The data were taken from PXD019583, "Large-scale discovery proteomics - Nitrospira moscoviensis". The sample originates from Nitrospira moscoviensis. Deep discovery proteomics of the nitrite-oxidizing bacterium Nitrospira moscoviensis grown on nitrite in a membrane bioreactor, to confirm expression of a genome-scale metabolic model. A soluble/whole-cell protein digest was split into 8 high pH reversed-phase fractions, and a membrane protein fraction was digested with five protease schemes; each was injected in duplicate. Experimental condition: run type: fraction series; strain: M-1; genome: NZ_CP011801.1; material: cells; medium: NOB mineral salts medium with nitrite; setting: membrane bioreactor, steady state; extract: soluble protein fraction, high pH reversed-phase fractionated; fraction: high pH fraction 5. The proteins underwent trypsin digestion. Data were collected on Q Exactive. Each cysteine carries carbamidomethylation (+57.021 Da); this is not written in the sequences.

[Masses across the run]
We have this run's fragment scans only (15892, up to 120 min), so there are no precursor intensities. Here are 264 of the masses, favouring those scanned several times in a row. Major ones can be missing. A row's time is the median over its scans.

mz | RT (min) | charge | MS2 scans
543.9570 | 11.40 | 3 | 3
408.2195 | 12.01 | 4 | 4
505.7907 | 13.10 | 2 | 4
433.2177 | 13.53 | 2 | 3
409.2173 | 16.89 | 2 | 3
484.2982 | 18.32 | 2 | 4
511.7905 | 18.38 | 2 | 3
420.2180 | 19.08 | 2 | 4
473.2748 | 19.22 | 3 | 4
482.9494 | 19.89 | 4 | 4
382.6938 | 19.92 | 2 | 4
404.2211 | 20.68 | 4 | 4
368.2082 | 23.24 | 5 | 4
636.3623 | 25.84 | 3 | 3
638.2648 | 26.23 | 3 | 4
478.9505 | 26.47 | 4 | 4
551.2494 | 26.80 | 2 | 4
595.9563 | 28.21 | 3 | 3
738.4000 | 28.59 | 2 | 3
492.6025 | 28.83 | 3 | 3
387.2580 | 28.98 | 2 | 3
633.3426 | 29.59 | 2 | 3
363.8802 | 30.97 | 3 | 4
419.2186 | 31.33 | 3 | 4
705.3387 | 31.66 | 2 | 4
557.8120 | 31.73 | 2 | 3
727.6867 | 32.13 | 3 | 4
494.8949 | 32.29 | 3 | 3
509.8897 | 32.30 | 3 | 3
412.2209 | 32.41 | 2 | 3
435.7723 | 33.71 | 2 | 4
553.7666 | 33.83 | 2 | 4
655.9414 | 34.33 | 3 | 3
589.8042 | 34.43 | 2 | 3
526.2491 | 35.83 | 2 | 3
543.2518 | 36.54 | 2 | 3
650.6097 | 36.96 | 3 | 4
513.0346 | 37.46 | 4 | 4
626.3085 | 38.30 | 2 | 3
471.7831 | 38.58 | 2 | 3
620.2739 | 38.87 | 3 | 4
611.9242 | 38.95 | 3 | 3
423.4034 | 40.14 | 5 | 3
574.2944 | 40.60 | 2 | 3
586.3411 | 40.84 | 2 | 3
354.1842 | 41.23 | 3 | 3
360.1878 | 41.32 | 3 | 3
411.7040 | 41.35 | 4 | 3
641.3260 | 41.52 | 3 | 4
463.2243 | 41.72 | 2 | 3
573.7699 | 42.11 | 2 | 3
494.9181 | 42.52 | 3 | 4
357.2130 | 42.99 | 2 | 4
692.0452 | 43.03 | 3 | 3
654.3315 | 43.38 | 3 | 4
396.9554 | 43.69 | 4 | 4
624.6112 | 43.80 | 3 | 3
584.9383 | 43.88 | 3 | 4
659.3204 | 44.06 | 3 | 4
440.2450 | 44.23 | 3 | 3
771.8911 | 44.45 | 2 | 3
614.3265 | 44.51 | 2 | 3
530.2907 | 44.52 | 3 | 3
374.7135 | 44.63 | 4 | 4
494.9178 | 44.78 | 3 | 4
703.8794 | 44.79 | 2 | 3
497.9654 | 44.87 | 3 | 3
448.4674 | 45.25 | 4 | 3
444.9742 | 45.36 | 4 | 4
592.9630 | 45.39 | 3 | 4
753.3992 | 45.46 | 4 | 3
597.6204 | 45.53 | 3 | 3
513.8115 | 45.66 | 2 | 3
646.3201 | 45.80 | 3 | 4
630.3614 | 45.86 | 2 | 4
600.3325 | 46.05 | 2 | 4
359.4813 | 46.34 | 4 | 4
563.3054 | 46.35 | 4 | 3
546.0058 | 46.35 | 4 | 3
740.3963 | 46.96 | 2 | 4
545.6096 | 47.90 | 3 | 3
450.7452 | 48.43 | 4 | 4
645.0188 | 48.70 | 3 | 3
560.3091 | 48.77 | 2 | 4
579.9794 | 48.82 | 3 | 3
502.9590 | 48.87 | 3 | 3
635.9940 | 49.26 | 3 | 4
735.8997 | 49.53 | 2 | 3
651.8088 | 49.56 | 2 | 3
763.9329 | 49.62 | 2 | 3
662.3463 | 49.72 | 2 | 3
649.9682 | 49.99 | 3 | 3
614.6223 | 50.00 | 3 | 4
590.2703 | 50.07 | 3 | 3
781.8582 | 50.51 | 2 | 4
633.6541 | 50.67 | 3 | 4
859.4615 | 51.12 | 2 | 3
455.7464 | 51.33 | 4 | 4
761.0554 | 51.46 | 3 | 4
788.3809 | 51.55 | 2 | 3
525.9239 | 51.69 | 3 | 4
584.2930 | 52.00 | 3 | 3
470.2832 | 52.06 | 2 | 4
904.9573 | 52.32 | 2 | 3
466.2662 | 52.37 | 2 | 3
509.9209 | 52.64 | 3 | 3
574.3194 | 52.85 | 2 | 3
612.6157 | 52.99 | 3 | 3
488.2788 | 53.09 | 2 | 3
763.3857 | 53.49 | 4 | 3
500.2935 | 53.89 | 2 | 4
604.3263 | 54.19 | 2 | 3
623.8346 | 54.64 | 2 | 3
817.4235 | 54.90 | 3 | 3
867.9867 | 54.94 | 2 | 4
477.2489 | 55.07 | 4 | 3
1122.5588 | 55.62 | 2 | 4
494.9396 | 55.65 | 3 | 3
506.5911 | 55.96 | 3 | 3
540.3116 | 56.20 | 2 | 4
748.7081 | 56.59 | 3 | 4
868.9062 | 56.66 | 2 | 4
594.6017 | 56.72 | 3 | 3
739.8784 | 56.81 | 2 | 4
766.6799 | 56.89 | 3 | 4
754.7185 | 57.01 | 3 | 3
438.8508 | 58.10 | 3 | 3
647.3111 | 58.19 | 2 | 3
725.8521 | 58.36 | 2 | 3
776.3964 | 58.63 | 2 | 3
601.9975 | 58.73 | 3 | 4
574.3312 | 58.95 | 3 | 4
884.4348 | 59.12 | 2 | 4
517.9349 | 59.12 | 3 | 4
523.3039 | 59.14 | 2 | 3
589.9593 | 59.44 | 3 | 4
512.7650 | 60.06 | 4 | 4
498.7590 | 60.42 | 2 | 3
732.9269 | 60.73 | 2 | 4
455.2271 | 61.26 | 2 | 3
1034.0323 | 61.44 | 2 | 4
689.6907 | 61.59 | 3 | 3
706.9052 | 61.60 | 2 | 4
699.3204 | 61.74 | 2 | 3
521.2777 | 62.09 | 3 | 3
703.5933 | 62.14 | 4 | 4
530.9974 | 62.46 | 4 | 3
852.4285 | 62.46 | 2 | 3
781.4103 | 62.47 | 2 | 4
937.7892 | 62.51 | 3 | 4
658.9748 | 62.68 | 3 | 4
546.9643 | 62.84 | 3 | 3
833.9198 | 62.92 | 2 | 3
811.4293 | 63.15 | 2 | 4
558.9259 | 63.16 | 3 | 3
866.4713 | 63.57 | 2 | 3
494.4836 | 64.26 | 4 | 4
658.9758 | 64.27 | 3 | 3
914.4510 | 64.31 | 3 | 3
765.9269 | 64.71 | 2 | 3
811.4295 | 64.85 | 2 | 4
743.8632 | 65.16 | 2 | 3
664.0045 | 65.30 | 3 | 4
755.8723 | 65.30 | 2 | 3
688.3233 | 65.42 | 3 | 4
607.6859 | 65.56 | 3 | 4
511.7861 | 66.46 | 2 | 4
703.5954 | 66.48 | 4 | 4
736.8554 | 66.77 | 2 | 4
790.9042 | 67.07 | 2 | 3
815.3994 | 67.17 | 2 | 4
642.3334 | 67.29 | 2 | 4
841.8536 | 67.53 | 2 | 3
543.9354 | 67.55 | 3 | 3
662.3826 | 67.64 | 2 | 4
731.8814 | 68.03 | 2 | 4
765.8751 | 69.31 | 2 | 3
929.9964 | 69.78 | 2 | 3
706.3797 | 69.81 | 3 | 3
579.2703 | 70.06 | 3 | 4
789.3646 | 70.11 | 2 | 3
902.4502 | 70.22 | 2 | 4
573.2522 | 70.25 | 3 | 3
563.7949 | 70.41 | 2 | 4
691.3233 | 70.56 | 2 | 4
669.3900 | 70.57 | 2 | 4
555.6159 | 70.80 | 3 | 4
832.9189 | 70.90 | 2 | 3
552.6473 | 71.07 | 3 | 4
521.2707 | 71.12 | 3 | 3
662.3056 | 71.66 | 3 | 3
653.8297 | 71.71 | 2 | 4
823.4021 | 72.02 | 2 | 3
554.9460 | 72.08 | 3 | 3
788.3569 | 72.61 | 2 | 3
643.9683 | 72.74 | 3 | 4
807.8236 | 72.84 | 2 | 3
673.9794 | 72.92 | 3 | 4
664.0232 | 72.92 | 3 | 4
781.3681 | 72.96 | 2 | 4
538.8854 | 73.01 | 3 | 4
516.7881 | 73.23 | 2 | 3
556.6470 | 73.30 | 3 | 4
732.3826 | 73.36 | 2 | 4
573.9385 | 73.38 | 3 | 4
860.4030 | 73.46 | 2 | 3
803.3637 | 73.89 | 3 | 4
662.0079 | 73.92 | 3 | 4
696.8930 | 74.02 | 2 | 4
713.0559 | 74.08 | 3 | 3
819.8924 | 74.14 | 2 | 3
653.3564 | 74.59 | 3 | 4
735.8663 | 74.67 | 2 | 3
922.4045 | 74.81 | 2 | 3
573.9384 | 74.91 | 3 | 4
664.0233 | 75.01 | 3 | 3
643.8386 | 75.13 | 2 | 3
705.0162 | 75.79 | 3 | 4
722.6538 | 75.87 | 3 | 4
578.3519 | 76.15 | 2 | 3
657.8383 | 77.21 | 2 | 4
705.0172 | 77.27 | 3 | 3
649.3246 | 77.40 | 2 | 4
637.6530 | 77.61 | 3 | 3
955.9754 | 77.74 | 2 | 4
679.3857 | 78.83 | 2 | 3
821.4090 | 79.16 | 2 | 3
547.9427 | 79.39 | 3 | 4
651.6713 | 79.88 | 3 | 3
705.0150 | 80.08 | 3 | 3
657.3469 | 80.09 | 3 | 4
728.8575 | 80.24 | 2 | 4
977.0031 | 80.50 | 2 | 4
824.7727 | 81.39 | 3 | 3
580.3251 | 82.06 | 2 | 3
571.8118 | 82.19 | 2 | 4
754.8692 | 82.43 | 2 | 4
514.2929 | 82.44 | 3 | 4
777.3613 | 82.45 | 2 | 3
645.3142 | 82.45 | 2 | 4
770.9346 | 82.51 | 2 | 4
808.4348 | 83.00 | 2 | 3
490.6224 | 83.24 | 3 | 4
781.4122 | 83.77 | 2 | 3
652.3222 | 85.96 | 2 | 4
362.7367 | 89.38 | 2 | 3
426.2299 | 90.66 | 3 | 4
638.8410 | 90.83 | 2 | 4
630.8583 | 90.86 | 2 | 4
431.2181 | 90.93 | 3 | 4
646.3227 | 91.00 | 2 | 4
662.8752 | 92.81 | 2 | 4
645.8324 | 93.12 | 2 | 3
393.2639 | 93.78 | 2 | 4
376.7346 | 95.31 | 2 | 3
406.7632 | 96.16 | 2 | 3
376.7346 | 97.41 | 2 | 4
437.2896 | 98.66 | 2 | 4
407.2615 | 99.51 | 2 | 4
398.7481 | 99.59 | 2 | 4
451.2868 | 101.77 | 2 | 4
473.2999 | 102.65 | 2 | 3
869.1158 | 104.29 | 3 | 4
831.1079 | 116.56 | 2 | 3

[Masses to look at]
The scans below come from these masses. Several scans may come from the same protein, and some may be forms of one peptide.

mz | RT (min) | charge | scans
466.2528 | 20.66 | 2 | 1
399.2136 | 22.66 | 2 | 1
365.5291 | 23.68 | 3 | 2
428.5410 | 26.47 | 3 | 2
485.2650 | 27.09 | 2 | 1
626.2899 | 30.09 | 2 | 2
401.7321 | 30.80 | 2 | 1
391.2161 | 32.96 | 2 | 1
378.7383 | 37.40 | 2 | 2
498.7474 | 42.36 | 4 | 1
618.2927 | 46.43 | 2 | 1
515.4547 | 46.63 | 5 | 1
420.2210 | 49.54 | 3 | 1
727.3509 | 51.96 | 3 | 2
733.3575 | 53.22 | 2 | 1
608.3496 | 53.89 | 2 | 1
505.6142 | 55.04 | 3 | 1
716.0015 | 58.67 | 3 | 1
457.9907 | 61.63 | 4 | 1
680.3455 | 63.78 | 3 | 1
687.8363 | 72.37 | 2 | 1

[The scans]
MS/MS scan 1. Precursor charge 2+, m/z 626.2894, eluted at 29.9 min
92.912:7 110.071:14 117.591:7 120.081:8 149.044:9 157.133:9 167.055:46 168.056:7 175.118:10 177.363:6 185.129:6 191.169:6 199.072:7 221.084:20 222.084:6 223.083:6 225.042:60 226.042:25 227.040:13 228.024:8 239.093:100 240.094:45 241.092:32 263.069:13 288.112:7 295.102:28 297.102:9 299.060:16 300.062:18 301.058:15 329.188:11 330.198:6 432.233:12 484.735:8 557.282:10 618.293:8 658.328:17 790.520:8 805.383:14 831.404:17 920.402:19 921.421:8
Assignment: LAM(ox)DFTNNPGR
Assignment confidence: fairly confident, 90%
Labelled peaks: immonium F (120.081); a2+ (157.133); y1+ (175.118); b2+ (185.129); y3+ (329.188); y5+ (557.282); y6+ (658.328); y7+ (805.383)

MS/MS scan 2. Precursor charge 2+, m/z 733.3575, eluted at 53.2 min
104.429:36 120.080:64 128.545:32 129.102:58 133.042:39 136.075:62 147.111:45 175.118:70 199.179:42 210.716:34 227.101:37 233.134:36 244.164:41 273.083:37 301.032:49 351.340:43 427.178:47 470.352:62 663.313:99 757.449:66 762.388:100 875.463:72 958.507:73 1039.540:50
Assignment: QSDLM(ox)IVAGTVCR
Assignment confidence: fairly confident, 90%
Labelled peaks: immonium C(cam) (133.042); y1+ (175.118); b4-NH3+ (427.178); y6+ (663.313); y7+ (762.388); y8+ (875.463); y9-CH4SO+ (958.507)

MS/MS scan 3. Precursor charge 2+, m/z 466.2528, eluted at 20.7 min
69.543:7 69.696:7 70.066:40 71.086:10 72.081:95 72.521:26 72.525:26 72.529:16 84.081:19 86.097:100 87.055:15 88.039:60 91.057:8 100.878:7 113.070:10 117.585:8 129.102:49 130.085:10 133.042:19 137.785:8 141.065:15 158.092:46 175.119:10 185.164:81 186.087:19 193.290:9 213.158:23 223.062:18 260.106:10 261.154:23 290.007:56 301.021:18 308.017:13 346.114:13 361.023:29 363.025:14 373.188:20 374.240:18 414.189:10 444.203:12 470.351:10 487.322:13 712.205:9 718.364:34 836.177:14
Assignment: NACVLINK
Assignment confidence: confident, 99%
Labelled peaks: immonium V (72.081); immonium K-NH3 (84.081); immonium L/I (86.097); a1+ (87.055); y1-H2O+ (129.102); y1-NH3+ (130.085); immonium C(cam) (133.042); a2+ (158.092); b2+ (186.087); y2+ (261.154); b3+ (346.114); internal CVL (373.188); y3+ (374.240); y4+ (487.322)

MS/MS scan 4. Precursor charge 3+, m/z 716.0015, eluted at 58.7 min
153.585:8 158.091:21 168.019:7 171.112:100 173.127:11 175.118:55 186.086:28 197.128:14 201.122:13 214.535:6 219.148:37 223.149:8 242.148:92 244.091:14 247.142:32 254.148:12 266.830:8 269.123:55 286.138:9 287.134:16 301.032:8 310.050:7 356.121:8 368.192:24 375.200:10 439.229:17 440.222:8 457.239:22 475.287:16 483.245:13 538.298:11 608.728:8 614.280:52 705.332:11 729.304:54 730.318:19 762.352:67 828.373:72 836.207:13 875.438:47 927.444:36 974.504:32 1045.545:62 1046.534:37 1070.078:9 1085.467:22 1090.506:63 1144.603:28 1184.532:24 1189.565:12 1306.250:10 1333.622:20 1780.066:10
Assignment: GIAVDQNDGSVYVVDMGNHR
Assignment confidence: confident, 99%
Labelled peaks: y1-NH3+ (158.091); b2+ (171.112); y1+ (175.118); b3+ (242.148); internal DQ (244.091); internal AVD (286.138); y4+ (483.245); y5+ (614.280); y6+ (729.304); y7+ (828.373); y8+ (927.444); y9+ (1090.506); y10+ (1189.565); y12+ (1333.622)

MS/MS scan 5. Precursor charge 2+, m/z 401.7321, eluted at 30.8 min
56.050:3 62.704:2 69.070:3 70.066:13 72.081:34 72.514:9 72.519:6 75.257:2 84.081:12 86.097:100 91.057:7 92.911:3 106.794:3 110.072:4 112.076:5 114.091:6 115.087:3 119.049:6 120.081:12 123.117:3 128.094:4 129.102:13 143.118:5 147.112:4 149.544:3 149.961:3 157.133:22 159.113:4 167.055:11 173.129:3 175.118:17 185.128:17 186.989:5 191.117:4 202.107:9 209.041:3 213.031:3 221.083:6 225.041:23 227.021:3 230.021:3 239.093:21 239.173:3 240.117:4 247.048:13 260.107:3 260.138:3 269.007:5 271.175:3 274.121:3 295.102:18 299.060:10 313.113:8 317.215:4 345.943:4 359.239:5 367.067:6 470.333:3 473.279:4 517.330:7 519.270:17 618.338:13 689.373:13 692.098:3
Assignment: LAVCLAR
Assignment confidence: confident, 98%
Labelled peaks: immonium V (72.081); immonium L/I (86.097); a2+ (157.133); y1+ (175.118); b2+ (185.128); internal VC (260.107); y4++ (260.138); internal CL (274.121); y3+ (359.239); y4+ (519.270); y5+ (618.338); y6+ (689.373)

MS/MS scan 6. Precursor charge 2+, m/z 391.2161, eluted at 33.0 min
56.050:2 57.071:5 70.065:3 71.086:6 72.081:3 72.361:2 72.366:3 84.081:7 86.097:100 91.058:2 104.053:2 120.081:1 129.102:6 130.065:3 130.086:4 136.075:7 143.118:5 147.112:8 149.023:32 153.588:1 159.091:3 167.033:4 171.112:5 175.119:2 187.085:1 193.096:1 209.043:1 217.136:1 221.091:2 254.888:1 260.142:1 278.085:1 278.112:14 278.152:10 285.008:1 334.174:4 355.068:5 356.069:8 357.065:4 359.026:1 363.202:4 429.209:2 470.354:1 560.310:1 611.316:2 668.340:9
Assignment: LGGYLMK
Assignment confidence: fairly confident, 95%
Labelled peaks: immonium K-NH3 (84.081); immonium L/I (86.097); immonium M (104.053); y1-H2O+ (129.102); y1-NH3+ (130.086); immonium Y (136.075); a2+ (143.118); y1+ (147.112); b2+ (171.112); internal GY-CO (193.096); internal GY (221.091); y2-H2O+ (260.142); internal GGY (278.112); y2+ (278.152); internal GYL (334.174); y5+ (611.316); y6+ (668.340)

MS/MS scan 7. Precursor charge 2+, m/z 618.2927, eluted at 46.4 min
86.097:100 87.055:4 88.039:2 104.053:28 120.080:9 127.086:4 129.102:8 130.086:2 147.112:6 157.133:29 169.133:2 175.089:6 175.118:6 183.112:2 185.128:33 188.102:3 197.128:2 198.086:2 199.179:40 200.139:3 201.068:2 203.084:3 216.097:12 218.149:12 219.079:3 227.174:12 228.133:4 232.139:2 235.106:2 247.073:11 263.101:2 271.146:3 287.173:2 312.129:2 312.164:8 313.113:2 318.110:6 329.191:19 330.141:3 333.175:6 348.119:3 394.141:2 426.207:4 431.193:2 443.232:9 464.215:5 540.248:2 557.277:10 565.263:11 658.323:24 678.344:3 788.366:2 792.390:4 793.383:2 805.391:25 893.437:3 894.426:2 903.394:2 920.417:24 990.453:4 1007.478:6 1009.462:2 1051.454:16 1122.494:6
Relative to scan 1, the neutral mass is about 15.99 Da lighter. Shared peaks include scan 1's b2+, y1+, y3+, y5+, y6+ and y7+.
Assignment: LAMDFTNNPGR
Assignment confidence: confident, 99%
Labelled peaks: immonium L/I (86.097); immonium N (87.055); immonium D (88.039); immonium M (104.053); immonium F (120.080); a2+ (157.133); internal AM-CO (175.089); y1+ (175.118); b2+ (185.128); internal TN-CO (188.102); internal TN-H2O (198.086); internal AM (203.084); internal TN (216.097); internal MD-CO (219.079); y2+ (232.139); internal DF-CO (235.106); internal MD (247.073); internal DF (263.101); internal TNN-H2O (312.129); y3-NH3+ (312.164); internal AMD (318.110); y3+ (329.191); internal TNN (330.141); internal MDF (394.141); y4-NH3+ (426.207); b4+ (431.193); y4+ (443.232); y5-NH3+ (540.248); y5+ (557.277); y6+ (658.323); y7-NH3+ (788.366); y7+ (805.391); y8-NH3+ (903.394); y8+ (920.417); y9+ (1051.454); y10+ (1122.494)
Apparently also in the isolation window: LLNTNITMDAK/2 at m/z 617.33, with y1+ (147.112); y2+ (218.149); b2+ (227.174); y3+ (333.175); y4+ (464.215); y5+ (565.263); y6+ (678.344); y7+ (792.390); y8+ (893.437); y9+ (1007.478)

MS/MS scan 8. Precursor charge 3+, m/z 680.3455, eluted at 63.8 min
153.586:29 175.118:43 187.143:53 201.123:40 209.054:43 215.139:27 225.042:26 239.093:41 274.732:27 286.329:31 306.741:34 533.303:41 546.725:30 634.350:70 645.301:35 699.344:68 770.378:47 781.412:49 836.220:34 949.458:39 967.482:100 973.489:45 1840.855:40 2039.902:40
Assignment: EVNRAEVSSVGEFTSALSR with an M+1 precursor
Assignment confidence: fairly confident, 90%
Labelled peaks: y1+ (175.118); a2+ (201.123); y5+ (533.303); y6+ (634.350); b6+ (699.344); y15++ (770.378); y7+ (781.412); y9-H2O+ (949.458); y9+ (967.482)

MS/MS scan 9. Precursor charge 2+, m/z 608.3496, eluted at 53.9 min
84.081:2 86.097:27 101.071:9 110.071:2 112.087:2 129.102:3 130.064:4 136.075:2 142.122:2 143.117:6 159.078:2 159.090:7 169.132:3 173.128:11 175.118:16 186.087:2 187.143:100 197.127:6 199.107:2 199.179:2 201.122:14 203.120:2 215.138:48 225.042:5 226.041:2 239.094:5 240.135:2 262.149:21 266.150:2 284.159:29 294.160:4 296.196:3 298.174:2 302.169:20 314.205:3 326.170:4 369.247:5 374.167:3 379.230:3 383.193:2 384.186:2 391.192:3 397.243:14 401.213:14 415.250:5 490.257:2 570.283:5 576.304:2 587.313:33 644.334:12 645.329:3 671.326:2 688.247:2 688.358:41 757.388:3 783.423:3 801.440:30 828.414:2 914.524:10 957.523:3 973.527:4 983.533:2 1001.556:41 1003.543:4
Assignment: TLSLITPVESR
Assignment confidence: confident, 99%
Labelled peaks: immonium L/I (86.097); immonium R-NH3 (112.087); internal LS-CO (173.128); y1+ (175.118); a2+ (187.143); b2-H2O+ (197.127); internal TP (199.107); internal LS (201.122); b2+ (215.138); y2+ (262.149); b3-H2O+ (284.159); y5++ (294.160); internal LSL-H2O (296.196); internal TPV (298.174); b3+ (302.169); internal LSL (314.205); internal PVE (326.170); y3-NH3+ (374.167); y3+ (391.192); b4-H2O+ (397.243); b4+ (415.250); y4+ (490.257); y5-NH3+ (570.283); y5+ (587.313); y6-NH3+ (671.326); y6+ (688.358); y7+ (801.440); y8+ (914.524); y9+ (1001.556)

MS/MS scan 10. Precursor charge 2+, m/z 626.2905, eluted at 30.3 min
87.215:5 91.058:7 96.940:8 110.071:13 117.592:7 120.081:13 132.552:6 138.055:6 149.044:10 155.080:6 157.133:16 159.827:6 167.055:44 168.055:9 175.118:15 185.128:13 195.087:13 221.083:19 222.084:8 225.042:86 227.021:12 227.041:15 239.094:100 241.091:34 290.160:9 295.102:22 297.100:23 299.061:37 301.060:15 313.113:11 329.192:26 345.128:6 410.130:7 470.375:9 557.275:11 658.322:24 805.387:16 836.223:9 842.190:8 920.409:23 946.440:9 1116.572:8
The same precursor as scan 1 and at about the same time. Shared peaks include scan 1's b2+, y1+, y3+, y5+, y6+ and y7+.
Assignment: LAM(ox)DFTNNPGR
Assignment confidence: confident, 99%
Labelled peaks: immonium F (120.081); a2+ (157.133); y1+ (175.118); b2+ (185.128); y3+ (329.192); y5+ (557.275); y6+ (658.322); y7+ (805.387); y8+ (920.409)

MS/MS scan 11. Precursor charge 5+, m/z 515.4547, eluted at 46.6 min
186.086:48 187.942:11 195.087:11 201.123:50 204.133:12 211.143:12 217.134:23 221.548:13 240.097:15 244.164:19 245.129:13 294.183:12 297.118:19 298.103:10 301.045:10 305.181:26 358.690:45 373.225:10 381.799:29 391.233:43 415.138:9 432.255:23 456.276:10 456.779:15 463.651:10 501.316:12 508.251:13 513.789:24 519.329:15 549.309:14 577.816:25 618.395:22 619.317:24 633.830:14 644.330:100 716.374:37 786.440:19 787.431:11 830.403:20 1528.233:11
Assignment: GQESDKFWGQQQGAN(deam)GHVVKPFK
Assignment confidence: fairly confident, 90%
Labelled peaks: b2+ (186.086); y2+ (294.183); b3-H2O+ (297.118); b3-NH3+ (298.103); y3-H2O+ (373.225); y3+ (391.233); y8++ (456.276); y4-H2O+ (501.316); y9++ (513.789); y4+ (519.329); y10++ (549.309); y11++ (577.816); y5+ (618.395)

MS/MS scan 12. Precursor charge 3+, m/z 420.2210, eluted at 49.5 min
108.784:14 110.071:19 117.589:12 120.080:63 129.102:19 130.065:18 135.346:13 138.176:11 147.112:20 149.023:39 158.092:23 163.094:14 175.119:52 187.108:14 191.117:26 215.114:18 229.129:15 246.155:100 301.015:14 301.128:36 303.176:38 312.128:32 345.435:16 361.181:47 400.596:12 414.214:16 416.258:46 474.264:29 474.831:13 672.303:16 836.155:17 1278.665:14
Assignment: SSHVFNLLDAR
Assignment confidence: confident, 99%
Labelled peaks: immonium H (110.071); immonium F (120.080); y1-NH3+ (158.092); y1+ (175.119); y2-NH3+ (229.129); y2+ (246.155); b3+ (312.128); y3+ (361.181); prec-H2O+++ (414.214); y4+ (474.264); b6+ (672.303)

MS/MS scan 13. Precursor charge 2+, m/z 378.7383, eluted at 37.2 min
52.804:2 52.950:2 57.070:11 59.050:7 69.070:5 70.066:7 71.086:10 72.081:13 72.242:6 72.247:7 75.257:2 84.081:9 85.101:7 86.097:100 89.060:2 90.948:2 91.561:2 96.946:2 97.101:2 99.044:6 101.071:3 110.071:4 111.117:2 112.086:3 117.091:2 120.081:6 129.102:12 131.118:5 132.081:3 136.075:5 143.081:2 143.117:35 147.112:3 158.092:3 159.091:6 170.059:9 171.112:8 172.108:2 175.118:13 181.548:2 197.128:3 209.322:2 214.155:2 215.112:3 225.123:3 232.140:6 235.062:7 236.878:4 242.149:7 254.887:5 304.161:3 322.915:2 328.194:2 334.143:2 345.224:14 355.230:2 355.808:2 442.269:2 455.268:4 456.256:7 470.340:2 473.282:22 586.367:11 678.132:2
Assignment: GLIQLGR
Assignment confidence: fairly confident, 95%
Labelled peaks: immonium L/I (86.097); immonium Q (101.071); immonium R-NH3 (112.086); a2+ (143.117); y1-NH3+ (158.092); b2+ (171.112); y1+ (175.118); internal IQ-CO (214.155); y2-NH3+ (215.112); y2+ (232.140); internal IQ (242.149); y3-NH3+ (328.194); y3+ (345.224); internal LIQ (355.230); y4-H2O+ (455.268); y4-NH3+ (456.256); y4+ (473.282); y5+ (586.367)

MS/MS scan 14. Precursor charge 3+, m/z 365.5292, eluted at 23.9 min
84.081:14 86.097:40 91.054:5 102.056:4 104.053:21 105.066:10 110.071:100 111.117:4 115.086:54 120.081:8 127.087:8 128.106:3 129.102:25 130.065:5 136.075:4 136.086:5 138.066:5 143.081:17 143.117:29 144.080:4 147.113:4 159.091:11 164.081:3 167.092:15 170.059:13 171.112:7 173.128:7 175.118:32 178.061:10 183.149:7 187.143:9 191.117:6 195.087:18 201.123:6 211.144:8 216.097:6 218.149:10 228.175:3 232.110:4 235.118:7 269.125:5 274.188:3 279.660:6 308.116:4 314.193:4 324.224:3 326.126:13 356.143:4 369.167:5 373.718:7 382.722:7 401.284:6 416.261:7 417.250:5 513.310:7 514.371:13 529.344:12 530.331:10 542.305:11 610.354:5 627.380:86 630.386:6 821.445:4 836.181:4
Assignment: AAMGHPLLER
Assignment confidence: confident, 99%
Labelled peaks: immonium L/I (86.097); immonium E (102.056); immonium M (104.053); immonium H (110.071); a2+ (115.086); b2+ (143.081); internal GH-CO (167.092); y1+ (175.118); internal PL-CO (183.149); internal GH (195.087); internal PL (211.144); internal HP (235.118); y5++ (314.193); internal PLL (324.224); internal MGH (326.126); y6-H2O++ (373.718); y6++ (382.722); y4+ (530.331); y5-NH3+ (610.354); y5+ (627.380)

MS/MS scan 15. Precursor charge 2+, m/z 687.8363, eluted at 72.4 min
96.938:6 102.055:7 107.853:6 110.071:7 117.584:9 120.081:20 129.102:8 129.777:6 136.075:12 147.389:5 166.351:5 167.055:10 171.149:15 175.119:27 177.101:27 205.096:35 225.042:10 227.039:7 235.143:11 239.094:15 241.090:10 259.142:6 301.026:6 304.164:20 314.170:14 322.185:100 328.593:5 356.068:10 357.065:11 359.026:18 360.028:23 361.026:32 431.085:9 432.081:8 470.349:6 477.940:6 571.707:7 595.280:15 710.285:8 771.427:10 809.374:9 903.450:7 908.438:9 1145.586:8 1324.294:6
Assignment: GFVYVVDSAN(deam)FR
Assignment confidence: confident, 99%
Labelled peaks: immonium F (120.081); immonium Y (136.075); y1+ (175.119); a2+ (177.101); b2+ (205.096); b3+ (304.164); internal VVD (314.170); y2+ (322.185); y5+ (595.280); y7+ (809.374); y8+ (908.438)

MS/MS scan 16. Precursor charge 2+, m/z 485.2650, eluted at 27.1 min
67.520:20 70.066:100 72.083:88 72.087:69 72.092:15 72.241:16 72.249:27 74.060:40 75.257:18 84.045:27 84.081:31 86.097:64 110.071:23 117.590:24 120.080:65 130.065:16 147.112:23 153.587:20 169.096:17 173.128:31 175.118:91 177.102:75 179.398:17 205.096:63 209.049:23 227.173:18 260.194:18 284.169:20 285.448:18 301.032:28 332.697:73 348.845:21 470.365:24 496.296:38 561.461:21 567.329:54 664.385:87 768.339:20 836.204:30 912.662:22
Assignment: GFTPAALHR
Assignment confidence: confident, 99%
Labelled peaks: immonium P (70.066); immonium T (74.060); immonium L/I (86.097); immonium H (110.071); immonium F (120.080); internal PA (169.096); y1+ (175.118); a2+ (177.102); b2+ (205.096); y5++ (284.169); y6++ (332.697); y4+ (496.296); y5+ (567.329); y6+ (664.385)

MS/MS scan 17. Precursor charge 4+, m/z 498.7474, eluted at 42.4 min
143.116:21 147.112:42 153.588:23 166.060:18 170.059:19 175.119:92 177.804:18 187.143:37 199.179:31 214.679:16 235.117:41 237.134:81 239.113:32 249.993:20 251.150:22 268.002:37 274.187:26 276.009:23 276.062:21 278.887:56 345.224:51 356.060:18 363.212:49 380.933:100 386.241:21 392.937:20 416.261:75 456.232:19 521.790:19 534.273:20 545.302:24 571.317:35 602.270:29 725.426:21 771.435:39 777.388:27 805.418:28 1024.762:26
Assignment: VHTSWVNPHEPYEAAVR
Assignment confidence: fairly confident, 90%
Labelled peaks: y1+ (175.119); b2+ (237.134); y2+ (274.187); y3+ (345.224); y4+ (416.261); y5+ (545.302); y7+ (805.418)

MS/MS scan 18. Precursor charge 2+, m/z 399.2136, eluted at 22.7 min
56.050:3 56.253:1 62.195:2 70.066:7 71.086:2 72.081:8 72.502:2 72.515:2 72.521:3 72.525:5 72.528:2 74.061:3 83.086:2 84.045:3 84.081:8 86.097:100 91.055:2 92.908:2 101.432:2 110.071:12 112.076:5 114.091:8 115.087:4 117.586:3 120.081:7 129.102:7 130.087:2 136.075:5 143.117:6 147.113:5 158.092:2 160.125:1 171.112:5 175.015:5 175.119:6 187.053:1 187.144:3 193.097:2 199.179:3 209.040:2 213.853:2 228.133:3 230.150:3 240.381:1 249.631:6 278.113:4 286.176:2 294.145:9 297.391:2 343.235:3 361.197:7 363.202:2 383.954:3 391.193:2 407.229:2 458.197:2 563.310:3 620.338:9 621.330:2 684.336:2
Relative to scan 6, the neutral mass is about 16.00 Da heavier. Shared peaks include that scan's b2+ and y1+. Shifted by that mass: scan 6's y2+ to 294.145, y6+ to 684.336.
Assignment: LGGYLM(ox)K
Assignment confidence: confident, 99%
Labelled peaks: immonium K-NH3 (84.081); immonium L/I (86.097); y1-H2O+ (129.102); y1-NH3+ (130.087); immonium Y (136.075); a2+ (143.117); y1+ (147.113); b2+ (171.112); b3+ (228.133); y2-CH4SO+ (230.150); internal GGY (278.113); y2+ (294.145); y3-CH4SO+ (343.235); a4+ (363.202); b4+ (391.193); y3+ (407.229); y6-CH4SO+ (620.338); y6+ (684.336)

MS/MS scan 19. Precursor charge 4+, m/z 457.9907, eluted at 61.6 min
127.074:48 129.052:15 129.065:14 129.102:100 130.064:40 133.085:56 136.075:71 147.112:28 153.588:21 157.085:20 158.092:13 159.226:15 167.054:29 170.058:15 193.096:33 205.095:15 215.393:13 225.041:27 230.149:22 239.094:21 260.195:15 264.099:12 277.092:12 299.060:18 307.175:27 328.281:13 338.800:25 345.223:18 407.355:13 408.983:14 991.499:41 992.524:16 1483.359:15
Assignment: GAFGYLTKPFDDKELK
Assignment confidence: fairly confident, 90%
Labelled peaks: b2+ (129.065); y1-H2O+ (129.102); immonium Y (136.075); y1+ (147.112); y2+ (260.195); y8+ (991.499)

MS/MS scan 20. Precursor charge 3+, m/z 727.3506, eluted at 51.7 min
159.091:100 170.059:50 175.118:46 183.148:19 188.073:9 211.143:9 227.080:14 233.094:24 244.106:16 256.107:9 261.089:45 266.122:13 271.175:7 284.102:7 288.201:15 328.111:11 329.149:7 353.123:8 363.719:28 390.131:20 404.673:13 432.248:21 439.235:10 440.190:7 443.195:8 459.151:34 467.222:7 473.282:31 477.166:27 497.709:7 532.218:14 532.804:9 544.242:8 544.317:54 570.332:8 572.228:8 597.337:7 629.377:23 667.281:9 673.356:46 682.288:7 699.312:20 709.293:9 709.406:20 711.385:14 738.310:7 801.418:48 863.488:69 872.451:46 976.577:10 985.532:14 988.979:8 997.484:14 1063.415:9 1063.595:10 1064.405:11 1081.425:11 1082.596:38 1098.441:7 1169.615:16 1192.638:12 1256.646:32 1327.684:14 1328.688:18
Assignment: WGGSAEAGHASSPLAQEAGQLR
Assignment confidence: confident, 99%
Labelled peaks: immonium W (159.091); y1+ (175.118); internal PL-CO (183.148); internal PL (211.143); b2+ (244.106); internal AGH (266.122); y2-NH3+ (271.175); y2+ (288.201); y4+ (473.282); y5+ (544.317); y6+ (673.356); y7+ (801.418); y8+ (872.451); y9+ (985.532); y21-NH3++ (988.979); y21++ (997.484); y10+ (1082.596); b12+ (1098.441); y11+ (1169.615); y12+ (1256.646); y13+ (1327.684); y13+ 13C (1328.688)
Apparently also in the isolation window: MEESIHPPMIIR/2 at m/z 726.87, with b2+ (261.089); b3+ (390.131); y5+ (629.377); y7+ (863.488); y9+ (1063.595); y10+ (1192.638)

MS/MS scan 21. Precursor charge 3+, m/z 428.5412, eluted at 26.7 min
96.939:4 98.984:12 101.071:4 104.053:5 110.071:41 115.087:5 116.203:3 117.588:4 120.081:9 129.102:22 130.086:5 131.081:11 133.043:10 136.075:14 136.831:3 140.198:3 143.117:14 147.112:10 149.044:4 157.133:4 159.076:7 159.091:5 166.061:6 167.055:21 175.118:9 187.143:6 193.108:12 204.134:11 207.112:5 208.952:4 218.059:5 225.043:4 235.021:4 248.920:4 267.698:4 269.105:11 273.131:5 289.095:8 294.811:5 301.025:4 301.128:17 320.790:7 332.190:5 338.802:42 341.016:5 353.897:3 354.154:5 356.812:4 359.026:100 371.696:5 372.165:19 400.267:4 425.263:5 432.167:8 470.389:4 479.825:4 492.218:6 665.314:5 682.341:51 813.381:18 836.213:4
Assignment: VAYHMPCHLR
Assignment confidence: fairly confident, 90%
Labelled peaks: immonium M (104.053); immonium H (110.071); immonium C(cam) (133.043); immonium Y (136.075); a2+ (143.117); y1+ (175.118); internal AYH (372.165); y3+ (425.263); internal YHM (432.167); y5-NH3+ (665.314); y5+ (682.341); y6+ (813.381)

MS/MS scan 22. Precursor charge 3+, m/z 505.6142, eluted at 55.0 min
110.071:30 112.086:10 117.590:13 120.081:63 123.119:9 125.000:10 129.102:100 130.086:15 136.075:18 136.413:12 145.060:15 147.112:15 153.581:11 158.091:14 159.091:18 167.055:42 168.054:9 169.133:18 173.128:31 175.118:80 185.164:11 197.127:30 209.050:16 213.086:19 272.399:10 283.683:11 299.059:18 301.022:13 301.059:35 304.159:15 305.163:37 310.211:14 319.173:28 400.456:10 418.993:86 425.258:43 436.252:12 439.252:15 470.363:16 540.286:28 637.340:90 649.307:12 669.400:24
Assignment: (pyro)-QKPVLESIPDIHR
Assignment confidence: fairly confident, 90%
Labelled peaks: immonium H (110.071); immonium R-NH3 (112.086); y1-NH3+ (158.091); y1+ (175.118); internal PVL (310.211); y5++ (319.173); y3+ (425.258); b4+ (436.252); internal PVLE (439.252); y4+ (540.286); y5+ (637.340)

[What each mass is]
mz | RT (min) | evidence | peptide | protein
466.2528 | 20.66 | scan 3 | NACVLINK | rplN
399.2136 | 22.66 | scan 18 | LGGYLM(ox)K | Putative NHL repeat protein (A0A0K2G9Z7)
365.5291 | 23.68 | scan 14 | AAMGHPLLER | glyQ
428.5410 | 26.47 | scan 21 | VAYHMPCHLR | Putative Fe-S oxidoreductase (A0A0K2GIF4)
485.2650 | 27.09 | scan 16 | GFTPAALHR | yfhA
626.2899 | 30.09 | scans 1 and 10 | LAM(ox)DFTNNPGR | Putative Fe-S oxidoreductase (A0A0K2GIF4)
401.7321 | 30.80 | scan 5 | LAVCLAR | Uncharacterized protein (A0A0K2G7W3)
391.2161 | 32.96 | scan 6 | LGGYLMK | Putative NHL repeat protein (A0A0K2G9Z7)
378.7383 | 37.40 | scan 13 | GLIQLGR | nuoB
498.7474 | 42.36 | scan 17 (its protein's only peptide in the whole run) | VHTSWVNPHEPYEAAVR | Malto-oligosyltrehalose synthase (A0A0K2GH20) (rests on one peptide)
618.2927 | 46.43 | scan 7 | LAMDFTNNPGR | Putative Fe-S oxidoreductase (A0A0K2GIF4)
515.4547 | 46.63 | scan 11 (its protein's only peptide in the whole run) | GQESDKFWGQQQGAN(deam)GHVVKPFK | pilH (rests on one peptide)
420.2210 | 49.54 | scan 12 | SSHVFNLLDAR | glyQ
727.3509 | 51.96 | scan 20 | WGGSAEAGHASSPLAQEAGQLR | Putative NHL repeat protein (A0A0K2G9Z7)
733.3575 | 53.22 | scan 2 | QSDLM(ox)IVAGTVCR | nuoB
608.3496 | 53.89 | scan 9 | TLSLITPVESR | Putative Fe-S oxidoreductase (A0A0K2GIF4)
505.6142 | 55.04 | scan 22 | (pyro)-QKPVLESIPDIHR | glmM
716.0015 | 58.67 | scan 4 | GIAVDQNDGSVYVVDMGNHR | Putative NHL repeat protein (A0A0K2G9Z7)
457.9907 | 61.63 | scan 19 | GAFGYLTKPFDDKELK | yfhA
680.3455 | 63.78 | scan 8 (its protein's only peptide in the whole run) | EVNRAEVSSVGEFTSALSR with an M+1 precursor | Putative periplasmic serine endoprotease DegP-like (A0A0K2GC01) (rests on one peptide)
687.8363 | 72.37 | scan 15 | GFVYVVDSAN(deam)FR | Putative NHL repeat protein (A0A0K2G9Z7)

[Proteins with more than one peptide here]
- Scans 1, 7, 9, 10 and 21: 3 peptides of Putative Fe-S oxidoreductase (NITMOv2_4340, A0A0K2GIF4). These scans cover residues 3-13 and 303-323 of its 432 residues.
- Scans 2 and 13: 2 peptides of NADH-quinone oxidoreductase subunit B (nuoB, A0A0K2G6K9). These scans cover residues 2-8 and 72-84 of its 175 residues.
- Scans 4, 6, 15, 18 and 20: 4 peptides of Putative NHL repeat protein (NITMOv2_1342, A0A0K2G9Z7). These scans cover residues 759-765, 789-800, 829-848 and 866-887 of its 989 residues.
- Scans 12 and 14: 2 peptides of Glycine--tRNA ligase alpha subunit (glyQ, A0A0K2GF60). These scans cover residues 242-252 and 283-292 of its 307 residues.
- Scans 16 and 19: 2 peptides of Putative DNA-binding response regulator in two-component system (yfhA, A0A0K2GCF9). These scans cover residues 97-112 and 343-351 of its 474 residues.